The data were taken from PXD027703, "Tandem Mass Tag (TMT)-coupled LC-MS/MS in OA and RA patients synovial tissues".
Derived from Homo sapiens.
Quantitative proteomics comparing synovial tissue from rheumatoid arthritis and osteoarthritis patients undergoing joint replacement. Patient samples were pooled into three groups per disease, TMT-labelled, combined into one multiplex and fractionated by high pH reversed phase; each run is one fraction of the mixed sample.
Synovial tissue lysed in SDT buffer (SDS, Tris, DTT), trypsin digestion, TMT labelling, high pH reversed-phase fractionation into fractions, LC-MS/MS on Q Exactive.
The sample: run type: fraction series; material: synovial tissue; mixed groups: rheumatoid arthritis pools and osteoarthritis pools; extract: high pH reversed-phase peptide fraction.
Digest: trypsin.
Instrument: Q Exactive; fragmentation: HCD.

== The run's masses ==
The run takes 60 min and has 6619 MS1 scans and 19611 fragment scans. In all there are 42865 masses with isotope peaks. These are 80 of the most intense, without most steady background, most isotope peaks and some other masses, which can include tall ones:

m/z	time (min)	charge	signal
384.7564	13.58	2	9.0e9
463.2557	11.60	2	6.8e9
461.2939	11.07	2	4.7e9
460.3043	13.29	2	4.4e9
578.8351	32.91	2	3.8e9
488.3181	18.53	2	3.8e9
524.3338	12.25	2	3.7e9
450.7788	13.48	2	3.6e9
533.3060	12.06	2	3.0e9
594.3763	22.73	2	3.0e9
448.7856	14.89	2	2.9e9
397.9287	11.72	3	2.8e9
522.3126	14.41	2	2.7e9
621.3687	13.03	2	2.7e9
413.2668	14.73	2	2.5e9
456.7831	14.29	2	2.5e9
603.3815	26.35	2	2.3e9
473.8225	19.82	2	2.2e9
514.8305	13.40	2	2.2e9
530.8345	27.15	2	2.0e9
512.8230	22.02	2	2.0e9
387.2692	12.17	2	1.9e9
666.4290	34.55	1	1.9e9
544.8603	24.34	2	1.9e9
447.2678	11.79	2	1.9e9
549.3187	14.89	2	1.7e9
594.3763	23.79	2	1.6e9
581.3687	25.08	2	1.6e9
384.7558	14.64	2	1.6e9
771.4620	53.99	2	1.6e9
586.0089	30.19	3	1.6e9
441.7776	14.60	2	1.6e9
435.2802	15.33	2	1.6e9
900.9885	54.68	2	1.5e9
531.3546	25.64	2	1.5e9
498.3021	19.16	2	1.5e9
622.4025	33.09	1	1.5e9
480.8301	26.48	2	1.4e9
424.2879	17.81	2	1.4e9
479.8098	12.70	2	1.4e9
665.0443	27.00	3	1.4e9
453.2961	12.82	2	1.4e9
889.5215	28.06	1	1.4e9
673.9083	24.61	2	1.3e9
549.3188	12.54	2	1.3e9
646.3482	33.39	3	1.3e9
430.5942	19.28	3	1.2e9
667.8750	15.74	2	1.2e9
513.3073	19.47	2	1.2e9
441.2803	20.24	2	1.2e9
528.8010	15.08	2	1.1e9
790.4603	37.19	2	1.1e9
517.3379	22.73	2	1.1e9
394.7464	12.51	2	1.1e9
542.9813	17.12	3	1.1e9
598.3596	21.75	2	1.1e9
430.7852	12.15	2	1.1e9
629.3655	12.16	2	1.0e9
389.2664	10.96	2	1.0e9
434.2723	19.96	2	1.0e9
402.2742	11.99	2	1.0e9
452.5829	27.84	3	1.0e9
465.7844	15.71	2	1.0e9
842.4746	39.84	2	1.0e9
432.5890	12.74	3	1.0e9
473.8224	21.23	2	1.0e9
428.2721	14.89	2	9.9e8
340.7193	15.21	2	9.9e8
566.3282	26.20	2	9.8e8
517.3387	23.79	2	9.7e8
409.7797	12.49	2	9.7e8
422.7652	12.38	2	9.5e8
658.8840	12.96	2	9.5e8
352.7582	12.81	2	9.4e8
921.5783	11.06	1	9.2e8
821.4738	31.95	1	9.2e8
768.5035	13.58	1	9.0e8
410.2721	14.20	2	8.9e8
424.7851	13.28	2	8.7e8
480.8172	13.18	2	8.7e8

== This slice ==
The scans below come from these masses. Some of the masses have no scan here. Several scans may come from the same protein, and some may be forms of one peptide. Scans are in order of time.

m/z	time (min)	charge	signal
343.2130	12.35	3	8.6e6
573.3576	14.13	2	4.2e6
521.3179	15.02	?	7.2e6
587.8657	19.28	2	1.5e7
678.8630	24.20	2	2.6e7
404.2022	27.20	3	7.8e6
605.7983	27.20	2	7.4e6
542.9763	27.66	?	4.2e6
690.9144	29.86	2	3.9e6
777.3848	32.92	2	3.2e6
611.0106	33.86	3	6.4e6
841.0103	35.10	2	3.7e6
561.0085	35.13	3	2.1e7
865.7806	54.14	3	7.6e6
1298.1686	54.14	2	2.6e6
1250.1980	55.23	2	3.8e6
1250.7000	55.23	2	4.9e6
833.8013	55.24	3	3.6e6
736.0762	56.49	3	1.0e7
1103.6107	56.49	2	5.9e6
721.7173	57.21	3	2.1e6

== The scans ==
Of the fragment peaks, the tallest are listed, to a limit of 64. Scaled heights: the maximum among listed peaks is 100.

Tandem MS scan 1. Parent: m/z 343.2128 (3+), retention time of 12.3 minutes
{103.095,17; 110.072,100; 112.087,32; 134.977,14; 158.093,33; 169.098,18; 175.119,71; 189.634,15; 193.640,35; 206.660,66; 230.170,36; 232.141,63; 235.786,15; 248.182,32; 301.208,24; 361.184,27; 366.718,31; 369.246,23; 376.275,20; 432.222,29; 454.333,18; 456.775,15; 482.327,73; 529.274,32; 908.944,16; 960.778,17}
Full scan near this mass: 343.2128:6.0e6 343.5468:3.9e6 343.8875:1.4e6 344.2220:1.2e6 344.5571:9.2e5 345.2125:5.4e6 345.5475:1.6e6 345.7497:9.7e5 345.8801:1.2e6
Peak assignments: 112.087 immonium R-NH3, 158.093 y1-NH3, 169.098 int(PA), 175.119 y1, 193.640 b1^2, 230.170 cleaved tag, 232.141 y2, 361.184 y3, 432.222 y4, 482.327 b2-NH3, 529.274 y5
Sequence: (tmt)-RIPAEGR
Probability correct: 99%

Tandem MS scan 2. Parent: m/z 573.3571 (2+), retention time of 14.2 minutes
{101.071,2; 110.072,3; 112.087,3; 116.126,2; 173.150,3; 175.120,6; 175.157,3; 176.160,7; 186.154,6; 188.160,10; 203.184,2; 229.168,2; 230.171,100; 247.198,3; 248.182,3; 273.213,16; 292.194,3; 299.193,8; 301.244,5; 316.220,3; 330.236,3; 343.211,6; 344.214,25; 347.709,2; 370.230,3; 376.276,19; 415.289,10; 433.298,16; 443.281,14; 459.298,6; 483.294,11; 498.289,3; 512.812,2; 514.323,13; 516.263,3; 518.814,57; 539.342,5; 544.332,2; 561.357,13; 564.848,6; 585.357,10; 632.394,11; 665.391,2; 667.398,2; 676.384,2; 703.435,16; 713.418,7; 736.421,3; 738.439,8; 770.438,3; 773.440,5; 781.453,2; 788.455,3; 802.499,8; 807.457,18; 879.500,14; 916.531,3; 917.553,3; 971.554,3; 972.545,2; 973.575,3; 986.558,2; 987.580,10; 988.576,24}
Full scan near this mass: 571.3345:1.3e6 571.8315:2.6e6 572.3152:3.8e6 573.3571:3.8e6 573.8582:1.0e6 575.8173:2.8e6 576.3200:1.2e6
Peak assignments: 101.071 immonium Q, 230.171 cleaved tag, 316.220 a1, 344.214 b1, 376.276 y1, 415.289 a2, 433.298 y2, 443.281 b2, 514.323 b3, 544.332 y3-NH3, 561.357 y3, 564.848 prec-NH3^2, 585.357 b4, 632.394 y4, 703.435 y5, 713.418 b5, 770.438 b6, 802.499 y6
Sequence: (tmt)-NVAAQGK(tmt)
Probability correct: 99%

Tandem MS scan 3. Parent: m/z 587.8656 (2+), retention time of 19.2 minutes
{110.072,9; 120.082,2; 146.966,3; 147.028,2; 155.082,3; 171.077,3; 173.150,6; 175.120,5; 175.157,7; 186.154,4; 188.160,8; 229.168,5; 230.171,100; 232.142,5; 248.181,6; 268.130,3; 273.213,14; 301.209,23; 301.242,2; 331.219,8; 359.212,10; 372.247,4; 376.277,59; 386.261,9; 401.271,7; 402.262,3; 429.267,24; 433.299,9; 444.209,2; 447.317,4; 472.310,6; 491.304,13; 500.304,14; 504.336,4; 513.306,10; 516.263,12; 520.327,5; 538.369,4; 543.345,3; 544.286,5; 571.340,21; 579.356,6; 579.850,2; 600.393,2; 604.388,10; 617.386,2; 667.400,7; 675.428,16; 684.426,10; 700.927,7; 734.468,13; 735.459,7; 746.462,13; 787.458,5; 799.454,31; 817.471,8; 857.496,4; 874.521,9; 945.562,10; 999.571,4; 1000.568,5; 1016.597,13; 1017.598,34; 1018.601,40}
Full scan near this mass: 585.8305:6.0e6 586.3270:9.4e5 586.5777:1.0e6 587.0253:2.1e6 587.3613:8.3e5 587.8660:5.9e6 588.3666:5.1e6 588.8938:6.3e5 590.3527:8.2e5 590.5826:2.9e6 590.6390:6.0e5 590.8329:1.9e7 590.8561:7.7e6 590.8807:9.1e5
Peak assignments: 230.171 cleaved tag, 273.213 a1, 301.209 b1, 376.277 y1, 401.271 a2, 429.267 b2, 472.310 a3, 491.304 y2, 500.304 b3, 543.345 a4, 571.340 b4, 579.356 prec-NH3^2, 604.388 y3, 667.400 b5-NH3, 675.428 y4, 684.426 b5, 746.462 y5, 799.454 b6, 857.496 y6-NH3, 874.521 y6
Sequence: (tmt)-AQAALDK(tmt)
Probability correct: 99%

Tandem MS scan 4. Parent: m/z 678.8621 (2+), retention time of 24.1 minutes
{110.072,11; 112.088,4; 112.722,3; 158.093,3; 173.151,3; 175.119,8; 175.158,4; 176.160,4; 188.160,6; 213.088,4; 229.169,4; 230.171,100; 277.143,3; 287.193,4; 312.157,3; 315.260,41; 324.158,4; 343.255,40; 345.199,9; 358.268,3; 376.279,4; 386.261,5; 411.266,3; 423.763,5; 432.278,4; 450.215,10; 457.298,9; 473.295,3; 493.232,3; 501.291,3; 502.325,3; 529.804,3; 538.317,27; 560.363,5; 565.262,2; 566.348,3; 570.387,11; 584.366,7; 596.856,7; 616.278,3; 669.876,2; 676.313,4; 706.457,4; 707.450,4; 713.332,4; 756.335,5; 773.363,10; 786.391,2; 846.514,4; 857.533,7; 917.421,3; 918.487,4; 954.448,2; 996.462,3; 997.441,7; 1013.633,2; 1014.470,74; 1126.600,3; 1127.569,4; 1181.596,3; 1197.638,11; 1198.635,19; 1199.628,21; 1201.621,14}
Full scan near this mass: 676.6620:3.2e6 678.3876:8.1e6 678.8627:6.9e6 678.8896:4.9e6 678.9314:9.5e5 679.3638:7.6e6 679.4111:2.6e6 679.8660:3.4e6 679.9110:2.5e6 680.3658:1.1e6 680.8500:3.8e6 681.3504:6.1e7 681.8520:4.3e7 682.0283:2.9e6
Peak assignments: 112.088 immonium R-NH3, 158.093 y1-NH3, 175.119 y1, 230.171 cleaved tag, 315.260 a1, 324.158 int(PPE), 343.255 b1, 450.215 y4, 565.262 int(PGSPPE), 566.348 b4-H2O, 584.366 b4, 676.313 y6, 756.335 y7-NH3, 773.363 y7, 917.421 y9, 996.462 y10-H2O, 997.441 y10-NH3, 1014.470 y10
Sequence: (tmt)-IPGSPPESMGR
Probability correct: 99%

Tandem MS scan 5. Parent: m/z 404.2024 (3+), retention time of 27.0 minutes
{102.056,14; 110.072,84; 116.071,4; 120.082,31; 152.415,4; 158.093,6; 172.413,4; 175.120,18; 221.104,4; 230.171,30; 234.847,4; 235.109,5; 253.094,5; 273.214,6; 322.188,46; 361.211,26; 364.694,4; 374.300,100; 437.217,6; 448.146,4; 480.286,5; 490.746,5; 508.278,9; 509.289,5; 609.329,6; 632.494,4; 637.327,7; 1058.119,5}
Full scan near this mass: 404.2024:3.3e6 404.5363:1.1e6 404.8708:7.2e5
Peak assignments: 102.056 immonium E, 110.072 immonium H, 120.082 immonium F, 158.093 y1-NH3, 175.120 y1, 230.171 cleaved tag, 235.109 y5^3, 253.094 int(HD), 322.188 y2, 361.211 b1, 437.217 y3, 480.286 a2, 508.278 b2, 609.329 a3, 637.327 b3
Sequence: (tmt)-MFEHDFR
Probability correct: 99%

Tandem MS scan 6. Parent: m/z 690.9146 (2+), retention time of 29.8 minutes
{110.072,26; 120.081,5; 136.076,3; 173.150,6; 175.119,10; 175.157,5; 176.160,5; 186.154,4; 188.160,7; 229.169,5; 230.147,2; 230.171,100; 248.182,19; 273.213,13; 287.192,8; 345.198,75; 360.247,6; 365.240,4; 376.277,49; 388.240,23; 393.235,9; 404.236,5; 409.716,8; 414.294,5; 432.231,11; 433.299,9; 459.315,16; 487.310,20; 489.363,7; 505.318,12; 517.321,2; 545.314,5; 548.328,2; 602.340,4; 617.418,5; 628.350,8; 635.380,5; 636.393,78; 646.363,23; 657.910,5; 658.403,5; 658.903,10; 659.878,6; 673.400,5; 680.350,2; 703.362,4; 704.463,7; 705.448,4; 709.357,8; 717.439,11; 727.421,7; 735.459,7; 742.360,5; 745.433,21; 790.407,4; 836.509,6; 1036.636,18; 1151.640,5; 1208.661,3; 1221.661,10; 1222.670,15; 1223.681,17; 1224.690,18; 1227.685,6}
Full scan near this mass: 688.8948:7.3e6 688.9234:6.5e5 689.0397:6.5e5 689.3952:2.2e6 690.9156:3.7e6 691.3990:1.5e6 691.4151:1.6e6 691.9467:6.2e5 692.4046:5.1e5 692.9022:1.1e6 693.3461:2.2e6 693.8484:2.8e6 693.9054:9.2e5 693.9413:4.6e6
Peak assignments: 136.076 immonium Y, 230.171 cleaved tag, 345.198 b1, 376.277 y1, 404.236 a2, 432.231 b2, 517.321 a3, 545.314 b3, 628.350 b4-H2O, 636.393 y3, 646.363 b4, 717.439 a5, 727.421 b5-H2O, 735.459 y4, 745.433 b5, 836.509 y5, 1036.636 y7
Sequence: (tmt)-N(deam)SITVPYK(tmt)
Probability correct: 99%

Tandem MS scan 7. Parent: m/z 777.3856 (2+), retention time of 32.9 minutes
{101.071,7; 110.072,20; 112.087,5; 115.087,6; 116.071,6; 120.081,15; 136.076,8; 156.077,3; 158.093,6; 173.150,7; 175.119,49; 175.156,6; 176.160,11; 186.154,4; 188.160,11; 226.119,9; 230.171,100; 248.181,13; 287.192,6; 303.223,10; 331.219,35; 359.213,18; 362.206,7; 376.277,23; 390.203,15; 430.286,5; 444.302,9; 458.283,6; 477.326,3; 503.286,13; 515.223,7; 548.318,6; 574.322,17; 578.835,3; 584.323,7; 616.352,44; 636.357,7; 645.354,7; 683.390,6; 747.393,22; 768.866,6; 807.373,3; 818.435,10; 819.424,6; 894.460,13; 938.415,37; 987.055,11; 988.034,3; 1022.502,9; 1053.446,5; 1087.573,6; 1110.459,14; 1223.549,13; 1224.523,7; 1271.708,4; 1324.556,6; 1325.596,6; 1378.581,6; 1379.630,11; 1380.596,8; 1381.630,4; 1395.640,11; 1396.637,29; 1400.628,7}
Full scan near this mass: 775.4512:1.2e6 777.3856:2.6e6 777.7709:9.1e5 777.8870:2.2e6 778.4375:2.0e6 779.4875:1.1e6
Peak assignments: 101.071 immonium Q, 112.087 immonium R-NH3, 120.081 immonium F, 158.093 y1-NH3, 175.119 y1, 230.171 cleaved tag, 303.223 a1, 331.219 b1, 444.302 b2, 515.223 y4-NH3, 616.352 b4, 747.393 b5, 768.866 prec-NH3^2, 807.373 y6, 894.460 b6, 938.415 y7, 1053.446 y8, 1110.459 y9, 1223.549 y10
Sequence: (tmt)-TIGDMFQNQDR
Probability correct: 99%

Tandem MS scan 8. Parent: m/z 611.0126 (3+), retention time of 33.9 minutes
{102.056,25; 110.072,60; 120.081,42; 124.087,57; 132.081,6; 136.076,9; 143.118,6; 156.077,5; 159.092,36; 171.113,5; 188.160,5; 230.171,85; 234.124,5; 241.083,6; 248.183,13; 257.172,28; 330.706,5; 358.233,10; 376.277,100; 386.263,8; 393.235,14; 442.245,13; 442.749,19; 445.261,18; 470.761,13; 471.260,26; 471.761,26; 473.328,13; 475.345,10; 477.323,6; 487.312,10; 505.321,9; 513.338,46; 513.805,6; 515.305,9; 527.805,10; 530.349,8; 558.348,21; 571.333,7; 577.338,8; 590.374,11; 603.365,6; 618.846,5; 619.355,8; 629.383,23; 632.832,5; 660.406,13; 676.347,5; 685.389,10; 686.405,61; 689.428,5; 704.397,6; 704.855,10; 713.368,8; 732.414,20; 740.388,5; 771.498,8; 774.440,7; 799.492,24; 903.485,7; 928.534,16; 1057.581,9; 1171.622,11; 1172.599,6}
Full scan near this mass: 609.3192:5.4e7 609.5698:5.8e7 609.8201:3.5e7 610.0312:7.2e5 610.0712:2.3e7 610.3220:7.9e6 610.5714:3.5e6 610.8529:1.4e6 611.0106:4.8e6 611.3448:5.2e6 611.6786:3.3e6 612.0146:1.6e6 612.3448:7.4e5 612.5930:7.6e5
Peak assignments: 102.056 immonium E, 110.072 immonium H, 120.081 immonium F, 143.118 int(GL-CO), 171.113 int(GL), 230.171 cleaved tag, 257.172 y2^2, 330.706 y3^2, 358.233 b1, 376.277 y1, 445.261 b2, 513.338 y2, 530.349 a3, 558.348 b3, 629.383 b4, 660.406 y3, 686.405 b5, 771.498 a6, 774.440 y4, 799.492 b6, 903.485 y5, 928.534 b7, 1057.581 b8, 1171.622 b9
Sequence: (tmt)-QSIAGLEENFHK(tmt)
Probability correct: 99%

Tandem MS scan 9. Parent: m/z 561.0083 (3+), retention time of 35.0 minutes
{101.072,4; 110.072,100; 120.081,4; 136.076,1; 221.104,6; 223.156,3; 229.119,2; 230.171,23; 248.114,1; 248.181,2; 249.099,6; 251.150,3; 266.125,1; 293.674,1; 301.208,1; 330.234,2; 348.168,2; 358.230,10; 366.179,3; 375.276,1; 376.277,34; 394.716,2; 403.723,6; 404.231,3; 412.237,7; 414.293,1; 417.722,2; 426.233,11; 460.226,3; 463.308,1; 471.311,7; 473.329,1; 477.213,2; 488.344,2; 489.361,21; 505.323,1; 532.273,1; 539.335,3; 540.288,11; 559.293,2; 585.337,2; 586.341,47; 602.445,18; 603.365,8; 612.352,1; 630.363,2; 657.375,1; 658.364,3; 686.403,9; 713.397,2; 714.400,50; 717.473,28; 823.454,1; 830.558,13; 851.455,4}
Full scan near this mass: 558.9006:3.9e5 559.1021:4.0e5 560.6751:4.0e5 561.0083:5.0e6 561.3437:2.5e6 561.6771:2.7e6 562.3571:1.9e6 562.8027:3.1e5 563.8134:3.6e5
Peak assignments: 101.072 immonium Q, 110.072 immonium H, 223.156 int(HL-CO), 229.119 int(LD), 230.171 cleaved tag, 251.150 int(HL), 266.125 int(QH), 330.234 a1, 358.230 b1, 366.179 int(HLD), 376.277 y1, 417.722 b5-NH3^2, 426.233 b5^2, 471.311 b2, 489.361 y2, 539.335 y7-H2O^2, 540.288 b7^2, 586.341 b3, 602.445 y3, 686.403 a4, 714.400 b4, 717.473 y4, 830.558 y5, 851.455 b5
Sequence: (tmt)-QLDQHLDLLK(tmt)
Probability correct: 99%

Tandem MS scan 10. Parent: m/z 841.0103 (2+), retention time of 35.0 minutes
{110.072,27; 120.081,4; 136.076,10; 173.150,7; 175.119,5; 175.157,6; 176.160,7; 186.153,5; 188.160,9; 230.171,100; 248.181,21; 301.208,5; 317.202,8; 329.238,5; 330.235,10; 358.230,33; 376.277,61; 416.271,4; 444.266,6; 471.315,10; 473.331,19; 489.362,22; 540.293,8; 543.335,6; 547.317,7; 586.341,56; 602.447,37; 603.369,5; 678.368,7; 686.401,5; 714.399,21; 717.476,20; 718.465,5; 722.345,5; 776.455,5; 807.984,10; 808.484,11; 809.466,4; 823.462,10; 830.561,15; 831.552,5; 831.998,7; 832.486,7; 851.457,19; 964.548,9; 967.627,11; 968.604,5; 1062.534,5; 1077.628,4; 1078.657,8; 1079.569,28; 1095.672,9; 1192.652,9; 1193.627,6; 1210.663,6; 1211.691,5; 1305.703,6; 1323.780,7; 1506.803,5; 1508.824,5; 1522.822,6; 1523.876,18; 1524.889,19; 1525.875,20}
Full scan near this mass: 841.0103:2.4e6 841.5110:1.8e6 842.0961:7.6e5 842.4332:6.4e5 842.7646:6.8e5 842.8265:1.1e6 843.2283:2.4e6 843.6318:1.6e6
The same neutral mass as scan 9, in a different charge state and at about the same time. The peaks in common include that scan's b4, b5, b7^2, y1, y2, y3, y4 and y5.
Peak assignments: 110.072 immonium H, 230.171 cleaved tag, 330.235 a1, 358.230 b1, 376.277 y1, 471.315 b2, 489.362 y2, 540.293 b7^2, 586.341 b3, 602.447 y3, 686.401 a4, 714.399 b4, 717.476 y4, 823.462 a5, 830.561 y5, 831.998 prec-H2O^2, 832.486 prec-NH3^2, 851.457 b5, 964.548 b6, 967.627 y6, 1062.534 b7-NH3, 1078.657 y7-NH3, 1079.569 b7, 1095.672 y7, 1192.652 b8, 1323.780 y9
Sequence: (tmt)-QLDQHLDLLK(tmt)
Probability correct: 99%

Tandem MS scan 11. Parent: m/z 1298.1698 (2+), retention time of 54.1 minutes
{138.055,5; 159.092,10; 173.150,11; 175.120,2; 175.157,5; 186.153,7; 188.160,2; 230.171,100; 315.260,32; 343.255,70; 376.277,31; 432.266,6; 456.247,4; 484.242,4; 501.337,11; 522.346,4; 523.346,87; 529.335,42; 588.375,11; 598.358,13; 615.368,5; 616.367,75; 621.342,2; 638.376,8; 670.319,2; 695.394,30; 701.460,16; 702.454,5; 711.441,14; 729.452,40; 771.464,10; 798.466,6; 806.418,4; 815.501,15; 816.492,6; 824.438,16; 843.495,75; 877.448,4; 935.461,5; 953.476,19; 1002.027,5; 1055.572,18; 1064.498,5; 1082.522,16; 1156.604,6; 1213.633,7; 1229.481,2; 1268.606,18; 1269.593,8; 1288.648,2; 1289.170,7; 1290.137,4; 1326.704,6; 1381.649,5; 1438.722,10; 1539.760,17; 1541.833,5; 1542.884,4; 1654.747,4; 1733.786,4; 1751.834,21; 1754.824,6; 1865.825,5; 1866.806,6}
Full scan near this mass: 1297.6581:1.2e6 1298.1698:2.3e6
Peak assignments: 159.092 immonium W, 230.171 cleaved tag, 315.260 a1, 343.255 b1, 376.277 y1, 484.242 int(PDTGL), 501.337 a2, 523.346 y2, 529.335 b2, 588.375 a3, 598.358 b3-H2O, 616.367 b3, 621.342 y3-NH3, 638.376 y3, 670.319 int(PDTGLW), 695.394 y4, 701.460 a4, 711.441 b4-H2O, 729.452 b4, 815.501 a5, 824.438 y5, 843.495 b5, 935.461 y6-H2O, 953.476 y6, 1055.572 b7, 1082.522 y7, 1213.633 b9, 1268.606 y8, 1539.760 y11, 1751.834 y13
Sequence: (tmt)-LWSLNPDTGLWEEEGDFK(tmt) isolated at M+1
Probability correct: 99%

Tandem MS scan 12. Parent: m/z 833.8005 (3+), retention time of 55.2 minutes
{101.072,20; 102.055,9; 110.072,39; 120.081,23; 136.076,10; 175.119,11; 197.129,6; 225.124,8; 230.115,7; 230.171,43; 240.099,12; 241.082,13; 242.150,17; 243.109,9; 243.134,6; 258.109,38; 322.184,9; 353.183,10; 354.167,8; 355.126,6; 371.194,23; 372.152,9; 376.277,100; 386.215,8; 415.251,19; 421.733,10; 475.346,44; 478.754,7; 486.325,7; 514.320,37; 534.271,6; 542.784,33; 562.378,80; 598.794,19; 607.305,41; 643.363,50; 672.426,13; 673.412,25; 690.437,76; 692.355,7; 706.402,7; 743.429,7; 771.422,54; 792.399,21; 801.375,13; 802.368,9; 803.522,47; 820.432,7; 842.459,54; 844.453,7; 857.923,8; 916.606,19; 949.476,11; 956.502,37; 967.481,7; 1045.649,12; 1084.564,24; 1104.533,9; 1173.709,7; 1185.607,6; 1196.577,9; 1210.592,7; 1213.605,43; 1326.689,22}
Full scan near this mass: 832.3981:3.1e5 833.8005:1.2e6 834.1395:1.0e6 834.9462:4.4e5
Peak assignments: 101.072 immonium Q, 102.055 immonium E, 225.124 int(EL-H2O), 230.115 int(EQ-CO), 230.171 cleaved tag, 240.099 int(EQ-H2O), 242.150 int(LQ), 243.109 int(NQ), 243.134 int(EL), 258.109 int(EQ), 353.183 int(QEL-H2O), 371.194 int(QEL), 372.152 int(NQE), 376.277 y1, 415.251 b2, 475.346 y2, 486.325 a3, 514.320 b3, 562.378 y3, 643.363 b4, 672.426 y4-H2O, 673.412 y4-NH3, 690.437 y4, 743.429 a5, 771.422 b5, 803.522 y5, 842.459 b6, 916.606 y6, 956.502 b7, 1045.649 y7, 1084.564 b8, 1173.709 y8, 1185.607 a9, 1196.577 b9-NH3, 1213.605 b9, 1326.689 b10
Sequence: (tmt)-GQVEQANQELQELIQSVK(tmt)
Probability correct: 99%

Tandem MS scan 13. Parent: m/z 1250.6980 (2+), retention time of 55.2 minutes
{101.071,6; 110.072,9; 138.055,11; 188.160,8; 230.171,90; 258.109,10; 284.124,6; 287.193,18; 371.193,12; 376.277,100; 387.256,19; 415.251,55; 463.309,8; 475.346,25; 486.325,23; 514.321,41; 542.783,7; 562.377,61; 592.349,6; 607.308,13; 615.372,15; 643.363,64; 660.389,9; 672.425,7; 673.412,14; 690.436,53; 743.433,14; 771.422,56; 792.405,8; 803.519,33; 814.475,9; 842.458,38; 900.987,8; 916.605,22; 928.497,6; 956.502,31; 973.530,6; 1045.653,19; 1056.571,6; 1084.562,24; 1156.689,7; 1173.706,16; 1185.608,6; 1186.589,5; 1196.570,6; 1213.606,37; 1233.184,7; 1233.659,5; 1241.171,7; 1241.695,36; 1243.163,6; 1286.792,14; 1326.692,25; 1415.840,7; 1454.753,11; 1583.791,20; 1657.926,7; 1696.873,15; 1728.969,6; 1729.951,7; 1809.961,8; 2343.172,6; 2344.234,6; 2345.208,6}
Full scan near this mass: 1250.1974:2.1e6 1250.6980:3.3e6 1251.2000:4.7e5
Peak assignments: 101.071 immonium Q, 230.171 cleaved tag, 258.109 int(EQ), 287.193 b1, 371.193 int(QEL), 376.277 y1, 387.256 a2, 415.251 b2, 475.346 y2, 486.325 a3, 514.321 b3, 562.377 y3, 615.372 a4, 643.363 b4, 672.425 y4-H2O, 673.412 y4-NH3, 690.436 y4, 771.422 b5, 803.519 y5, 842.458 b6, 916.605 y6, 956.502 b7, 1045.653 y7, 1056.571 a8, 1084.562 b8, 1156.689 y8-NH3, 1173.706 y8, 1185.608 a9, 1196.570 b9-NH3, 1213.606 b9, 1241.695 prec-NH3^2, 1286.792 y9, 1326.692 b10, 1415.840 y10, 1454.753 b11, 1583.791 b12, 1657.926 y12, 1696.873 b13, 1728.969 y13, 1809.961 b14
Sequence: (tmt)-GQVEQANQELQELIQSVK(tmt) isolated at M+1
Probability correct: 99%

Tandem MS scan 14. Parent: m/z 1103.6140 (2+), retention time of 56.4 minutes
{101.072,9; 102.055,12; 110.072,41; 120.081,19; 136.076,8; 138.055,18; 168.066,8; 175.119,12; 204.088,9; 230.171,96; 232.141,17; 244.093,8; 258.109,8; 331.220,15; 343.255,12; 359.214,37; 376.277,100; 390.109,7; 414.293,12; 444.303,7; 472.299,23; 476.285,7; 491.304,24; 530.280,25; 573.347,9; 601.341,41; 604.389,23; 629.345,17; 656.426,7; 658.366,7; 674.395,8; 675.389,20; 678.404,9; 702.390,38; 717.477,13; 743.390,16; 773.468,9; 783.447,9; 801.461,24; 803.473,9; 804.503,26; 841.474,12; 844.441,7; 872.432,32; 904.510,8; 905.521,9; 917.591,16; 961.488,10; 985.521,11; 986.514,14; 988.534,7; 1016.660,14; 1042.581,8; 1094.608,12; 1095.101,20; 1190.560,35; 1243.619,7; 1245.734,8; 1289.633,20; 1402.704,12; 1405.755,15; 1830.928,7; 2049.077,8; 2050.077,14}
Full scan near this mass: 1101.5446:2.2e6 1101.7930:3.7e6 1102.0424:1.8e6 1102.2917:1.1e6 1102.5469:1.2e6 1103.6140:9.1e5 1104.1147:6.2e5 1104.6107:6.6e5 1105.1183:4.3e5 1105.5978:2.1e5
Peak assignments: 102.055 immonium E, 230.171 cleaved tag, 331.220 a1, 359.214 b1, 376.277 y1, 390.109 int(C(cam)ND), 444.303 a2, 472.299 b2, 491.304 y2, 573.347 a3, 601.341 b3, 604.389 y3, 674.395 a4, 702.390 b4, 717.477 y4, 773.468 a5, 783.447 b5-H2O, 801.461 b5, 804.503 y5, 917.591 y6, 961.488 b6, 1016.660 y7, 1094.608 prec-H2O^2, 1095.101 prec-NH3^2, 1190.560 b8, 1245.734 y9, 1289.633 b9, 1402.704 b10, 1405.755 y10, 1830.928 b14
Sequence: (tmt)-ELETVC(cam)NDVLSLLDK(tmt)
Probability correct: 99%

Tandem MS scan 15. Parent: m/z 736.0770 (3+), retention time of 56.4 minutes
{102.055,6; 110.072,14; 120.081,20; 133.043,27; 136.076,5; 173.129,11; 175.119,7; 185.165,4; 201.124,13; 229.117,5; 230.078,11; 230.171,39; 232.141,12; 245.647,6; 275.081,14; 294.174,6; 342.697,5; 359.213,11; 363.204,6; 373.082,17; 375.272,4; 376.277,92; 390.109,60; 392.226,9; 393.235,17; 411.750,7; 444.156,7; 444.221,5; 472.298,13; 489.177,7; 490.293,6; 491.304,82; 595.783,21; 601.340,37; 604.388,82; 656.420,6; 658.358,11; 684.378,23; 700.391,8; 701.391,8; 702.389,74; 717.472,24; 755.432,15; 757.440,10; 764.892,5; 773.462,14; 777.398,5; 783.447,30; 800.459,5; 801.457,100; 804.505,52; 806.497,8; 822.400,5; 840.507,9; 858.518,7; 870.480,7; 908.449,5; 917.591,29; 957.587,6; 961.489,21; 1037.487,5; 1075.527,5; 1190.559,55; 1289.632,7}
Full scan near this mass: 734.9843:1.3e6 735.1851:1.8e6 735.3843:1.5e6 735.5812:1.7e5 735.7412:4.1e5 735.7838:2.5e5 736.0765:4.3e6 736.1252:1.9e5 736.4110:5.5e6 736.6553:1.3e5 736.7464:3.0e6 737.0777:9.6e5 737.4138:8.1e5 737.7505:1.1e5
Same neutral mass as scan 14, in a different charge state and at about the same time. Recurring here: scan 14's b8, b9, y1, y2, y3, y4, y5 and y6.
Peak assignments: 102.055 immonium E, 133.043 immonium C(cam), 173.129 int(TV-CO), 201.124 int(TV), 229.117 int(LD), 230.078 int(ND), 230.171 cleaved tag, 275.081 int(C(cam)N), 359.213 b1, 376.277 y1, 390.109 int(C(cam)ND), 472.298 b2, 489.177 int(VC(cam)ND), 491.304 y2, 601.340 b3, 604.388 y3, 684.378 b4-H2O, 702.389 b4, 717.472 y4, 773.462 a5, 783.447 b5-H2O, 801.457 b5, 804.505 y5, 917.591 y6, 961.489 b6, 1075.527 b7, 1190.559 b8, 1289.632 b9
Sequence: (tmt)-ELETVC(cam)NDVLSLLDK(tmt)
Probability correct: 99%

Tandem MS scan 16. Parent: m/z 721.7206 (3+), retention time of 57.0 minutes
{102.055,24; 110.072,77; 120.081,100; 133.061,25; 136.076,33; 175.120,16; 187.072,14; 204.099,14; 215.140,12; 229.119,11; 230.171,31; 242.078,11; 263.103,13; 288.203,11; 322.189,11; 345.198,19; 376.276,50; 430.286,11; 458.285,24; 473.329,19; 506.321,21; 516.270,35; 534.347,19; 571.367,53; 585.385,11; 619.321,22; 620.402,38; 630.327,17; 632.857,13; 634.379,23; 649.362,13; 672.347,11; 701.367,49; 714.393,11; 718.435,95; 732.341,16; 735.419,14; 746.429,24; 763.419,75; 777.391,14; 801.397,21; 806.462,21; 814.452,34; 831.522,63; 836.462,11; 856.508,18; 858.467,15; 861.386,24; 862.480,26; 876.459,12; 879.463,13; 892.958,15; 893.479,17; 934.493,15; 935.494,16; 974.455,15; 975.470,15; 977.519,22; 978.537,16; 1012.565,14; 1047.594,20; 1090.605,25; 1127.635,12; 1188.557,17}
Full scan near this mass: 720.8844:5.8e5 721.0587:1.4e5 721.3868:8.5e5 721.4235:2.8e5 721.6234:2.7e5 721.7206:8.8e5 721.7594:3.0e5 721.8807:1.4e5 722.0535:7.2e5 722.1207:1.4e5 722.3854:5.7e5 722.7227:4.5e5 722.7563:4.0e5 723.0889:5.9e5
Peak assignments: 102.055 immonium E, 110.072 immonium H, 120.081 immonium F, 136.076 immonium Y, 175.120 y1, 230.171 cleaved tag, 322.189 y2, 506.321 b2, 516.270 y4, 634.379 b3, 732.341 y6, 763.419 b4, 861.386 y7, 862.480 b5, 974.455 y8, 1090.605 b7, 1188.557 y10
Sequence: (tmt)-YLQEVIDVLETDGHFR
Probability correct: 90%

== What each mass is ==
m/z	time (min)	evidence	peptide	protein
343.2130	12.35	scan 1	(tmt)-RIPAEGR	GRHPR
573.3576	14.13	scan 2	(tmt)-NVAAQGK(tmt)	GDI2 (or a close relative)
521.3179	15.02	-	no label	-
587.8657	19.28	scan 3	(tmt)-AQAALDK(tmt)	LAMB2
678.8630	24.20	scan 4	(tmt)-IPGSPPESMGR	GDI2
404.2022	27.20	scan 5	(tmt)-MFEHDFR	VCAN
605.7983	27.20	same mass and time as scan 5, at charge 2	(tmt)-MFEHDFR	VCAN
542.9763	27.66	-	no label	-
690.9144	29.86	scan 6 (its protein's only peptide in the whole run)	(tmt)-N(deam)SITVPYK(tmt)	PURA (rests on one peptide)
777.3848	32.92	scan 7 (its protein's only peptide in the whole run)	(tmt)-TIGDMFQNQDR	FKBP10 (rests on one peptide)
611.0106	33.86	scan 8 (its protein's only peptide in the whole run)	(tmt)-QSIAGLEENFHK(tmt)	BIN1 (rests on one peptide)
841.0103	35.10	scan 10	(tmt)-QLDQHLDLLK(tmt)	LAMB2
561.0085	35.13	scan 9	(tmt)-QLDQHLDLLK(tmt)	LAMB2
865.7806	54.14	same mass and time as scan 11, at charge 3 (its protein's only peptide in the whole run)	(tmt)-LWSLNPDTGLWEEEGDFK(tmt) isolated at M+1	CILP (rests on one peptide)
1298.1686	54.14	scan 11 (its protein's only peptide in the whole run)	(tmt)-LWSLNPDTGLWEEEGDFK(tmt) isolated at M+1	CILP (rests on one peptide)
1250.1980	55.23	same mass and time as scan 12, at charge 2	(tmt)-GQVEQANQELQELIQSVK(tmt)	LAMB2
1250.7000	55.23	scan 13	(tmt)-GQVEQANQELQELIQSVK(tmt) isolated at M+1	LAMB2
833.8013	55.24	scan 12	(tmt)-GQVEQANQELQELIQSVK(tmt)	LAMB2
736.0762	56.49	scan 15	(tmt)-ELETVC(cam)NDVLSLLDK(tmt)	YWHAH
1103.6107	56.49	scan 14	(tmt)-ELETVC(cam)NDVLSLLDK(tmt)	YWHAH
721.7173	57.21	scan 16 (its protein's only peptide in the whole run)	(tmt)-YLQEVIDVLETDGHFR	NUCB1 (rests on one peptide)

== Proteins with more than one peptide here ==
- Scans 2 and 4: 2 peptides of Rab GDP dissociation inhibitor beta (GDI2, P50395). These scans cover residues 58-68 and 342-348 of its 445 residues. 1 of the peptides could also come from a close relative.
- Scans 3, 9, 10, 12 and 13: 3 peptides of Laminin subunit beta-2 (LAMB2, P55268). These scans cover residues 1313-1322, 1491-1497 and 1503-1520 of its 1798 residues.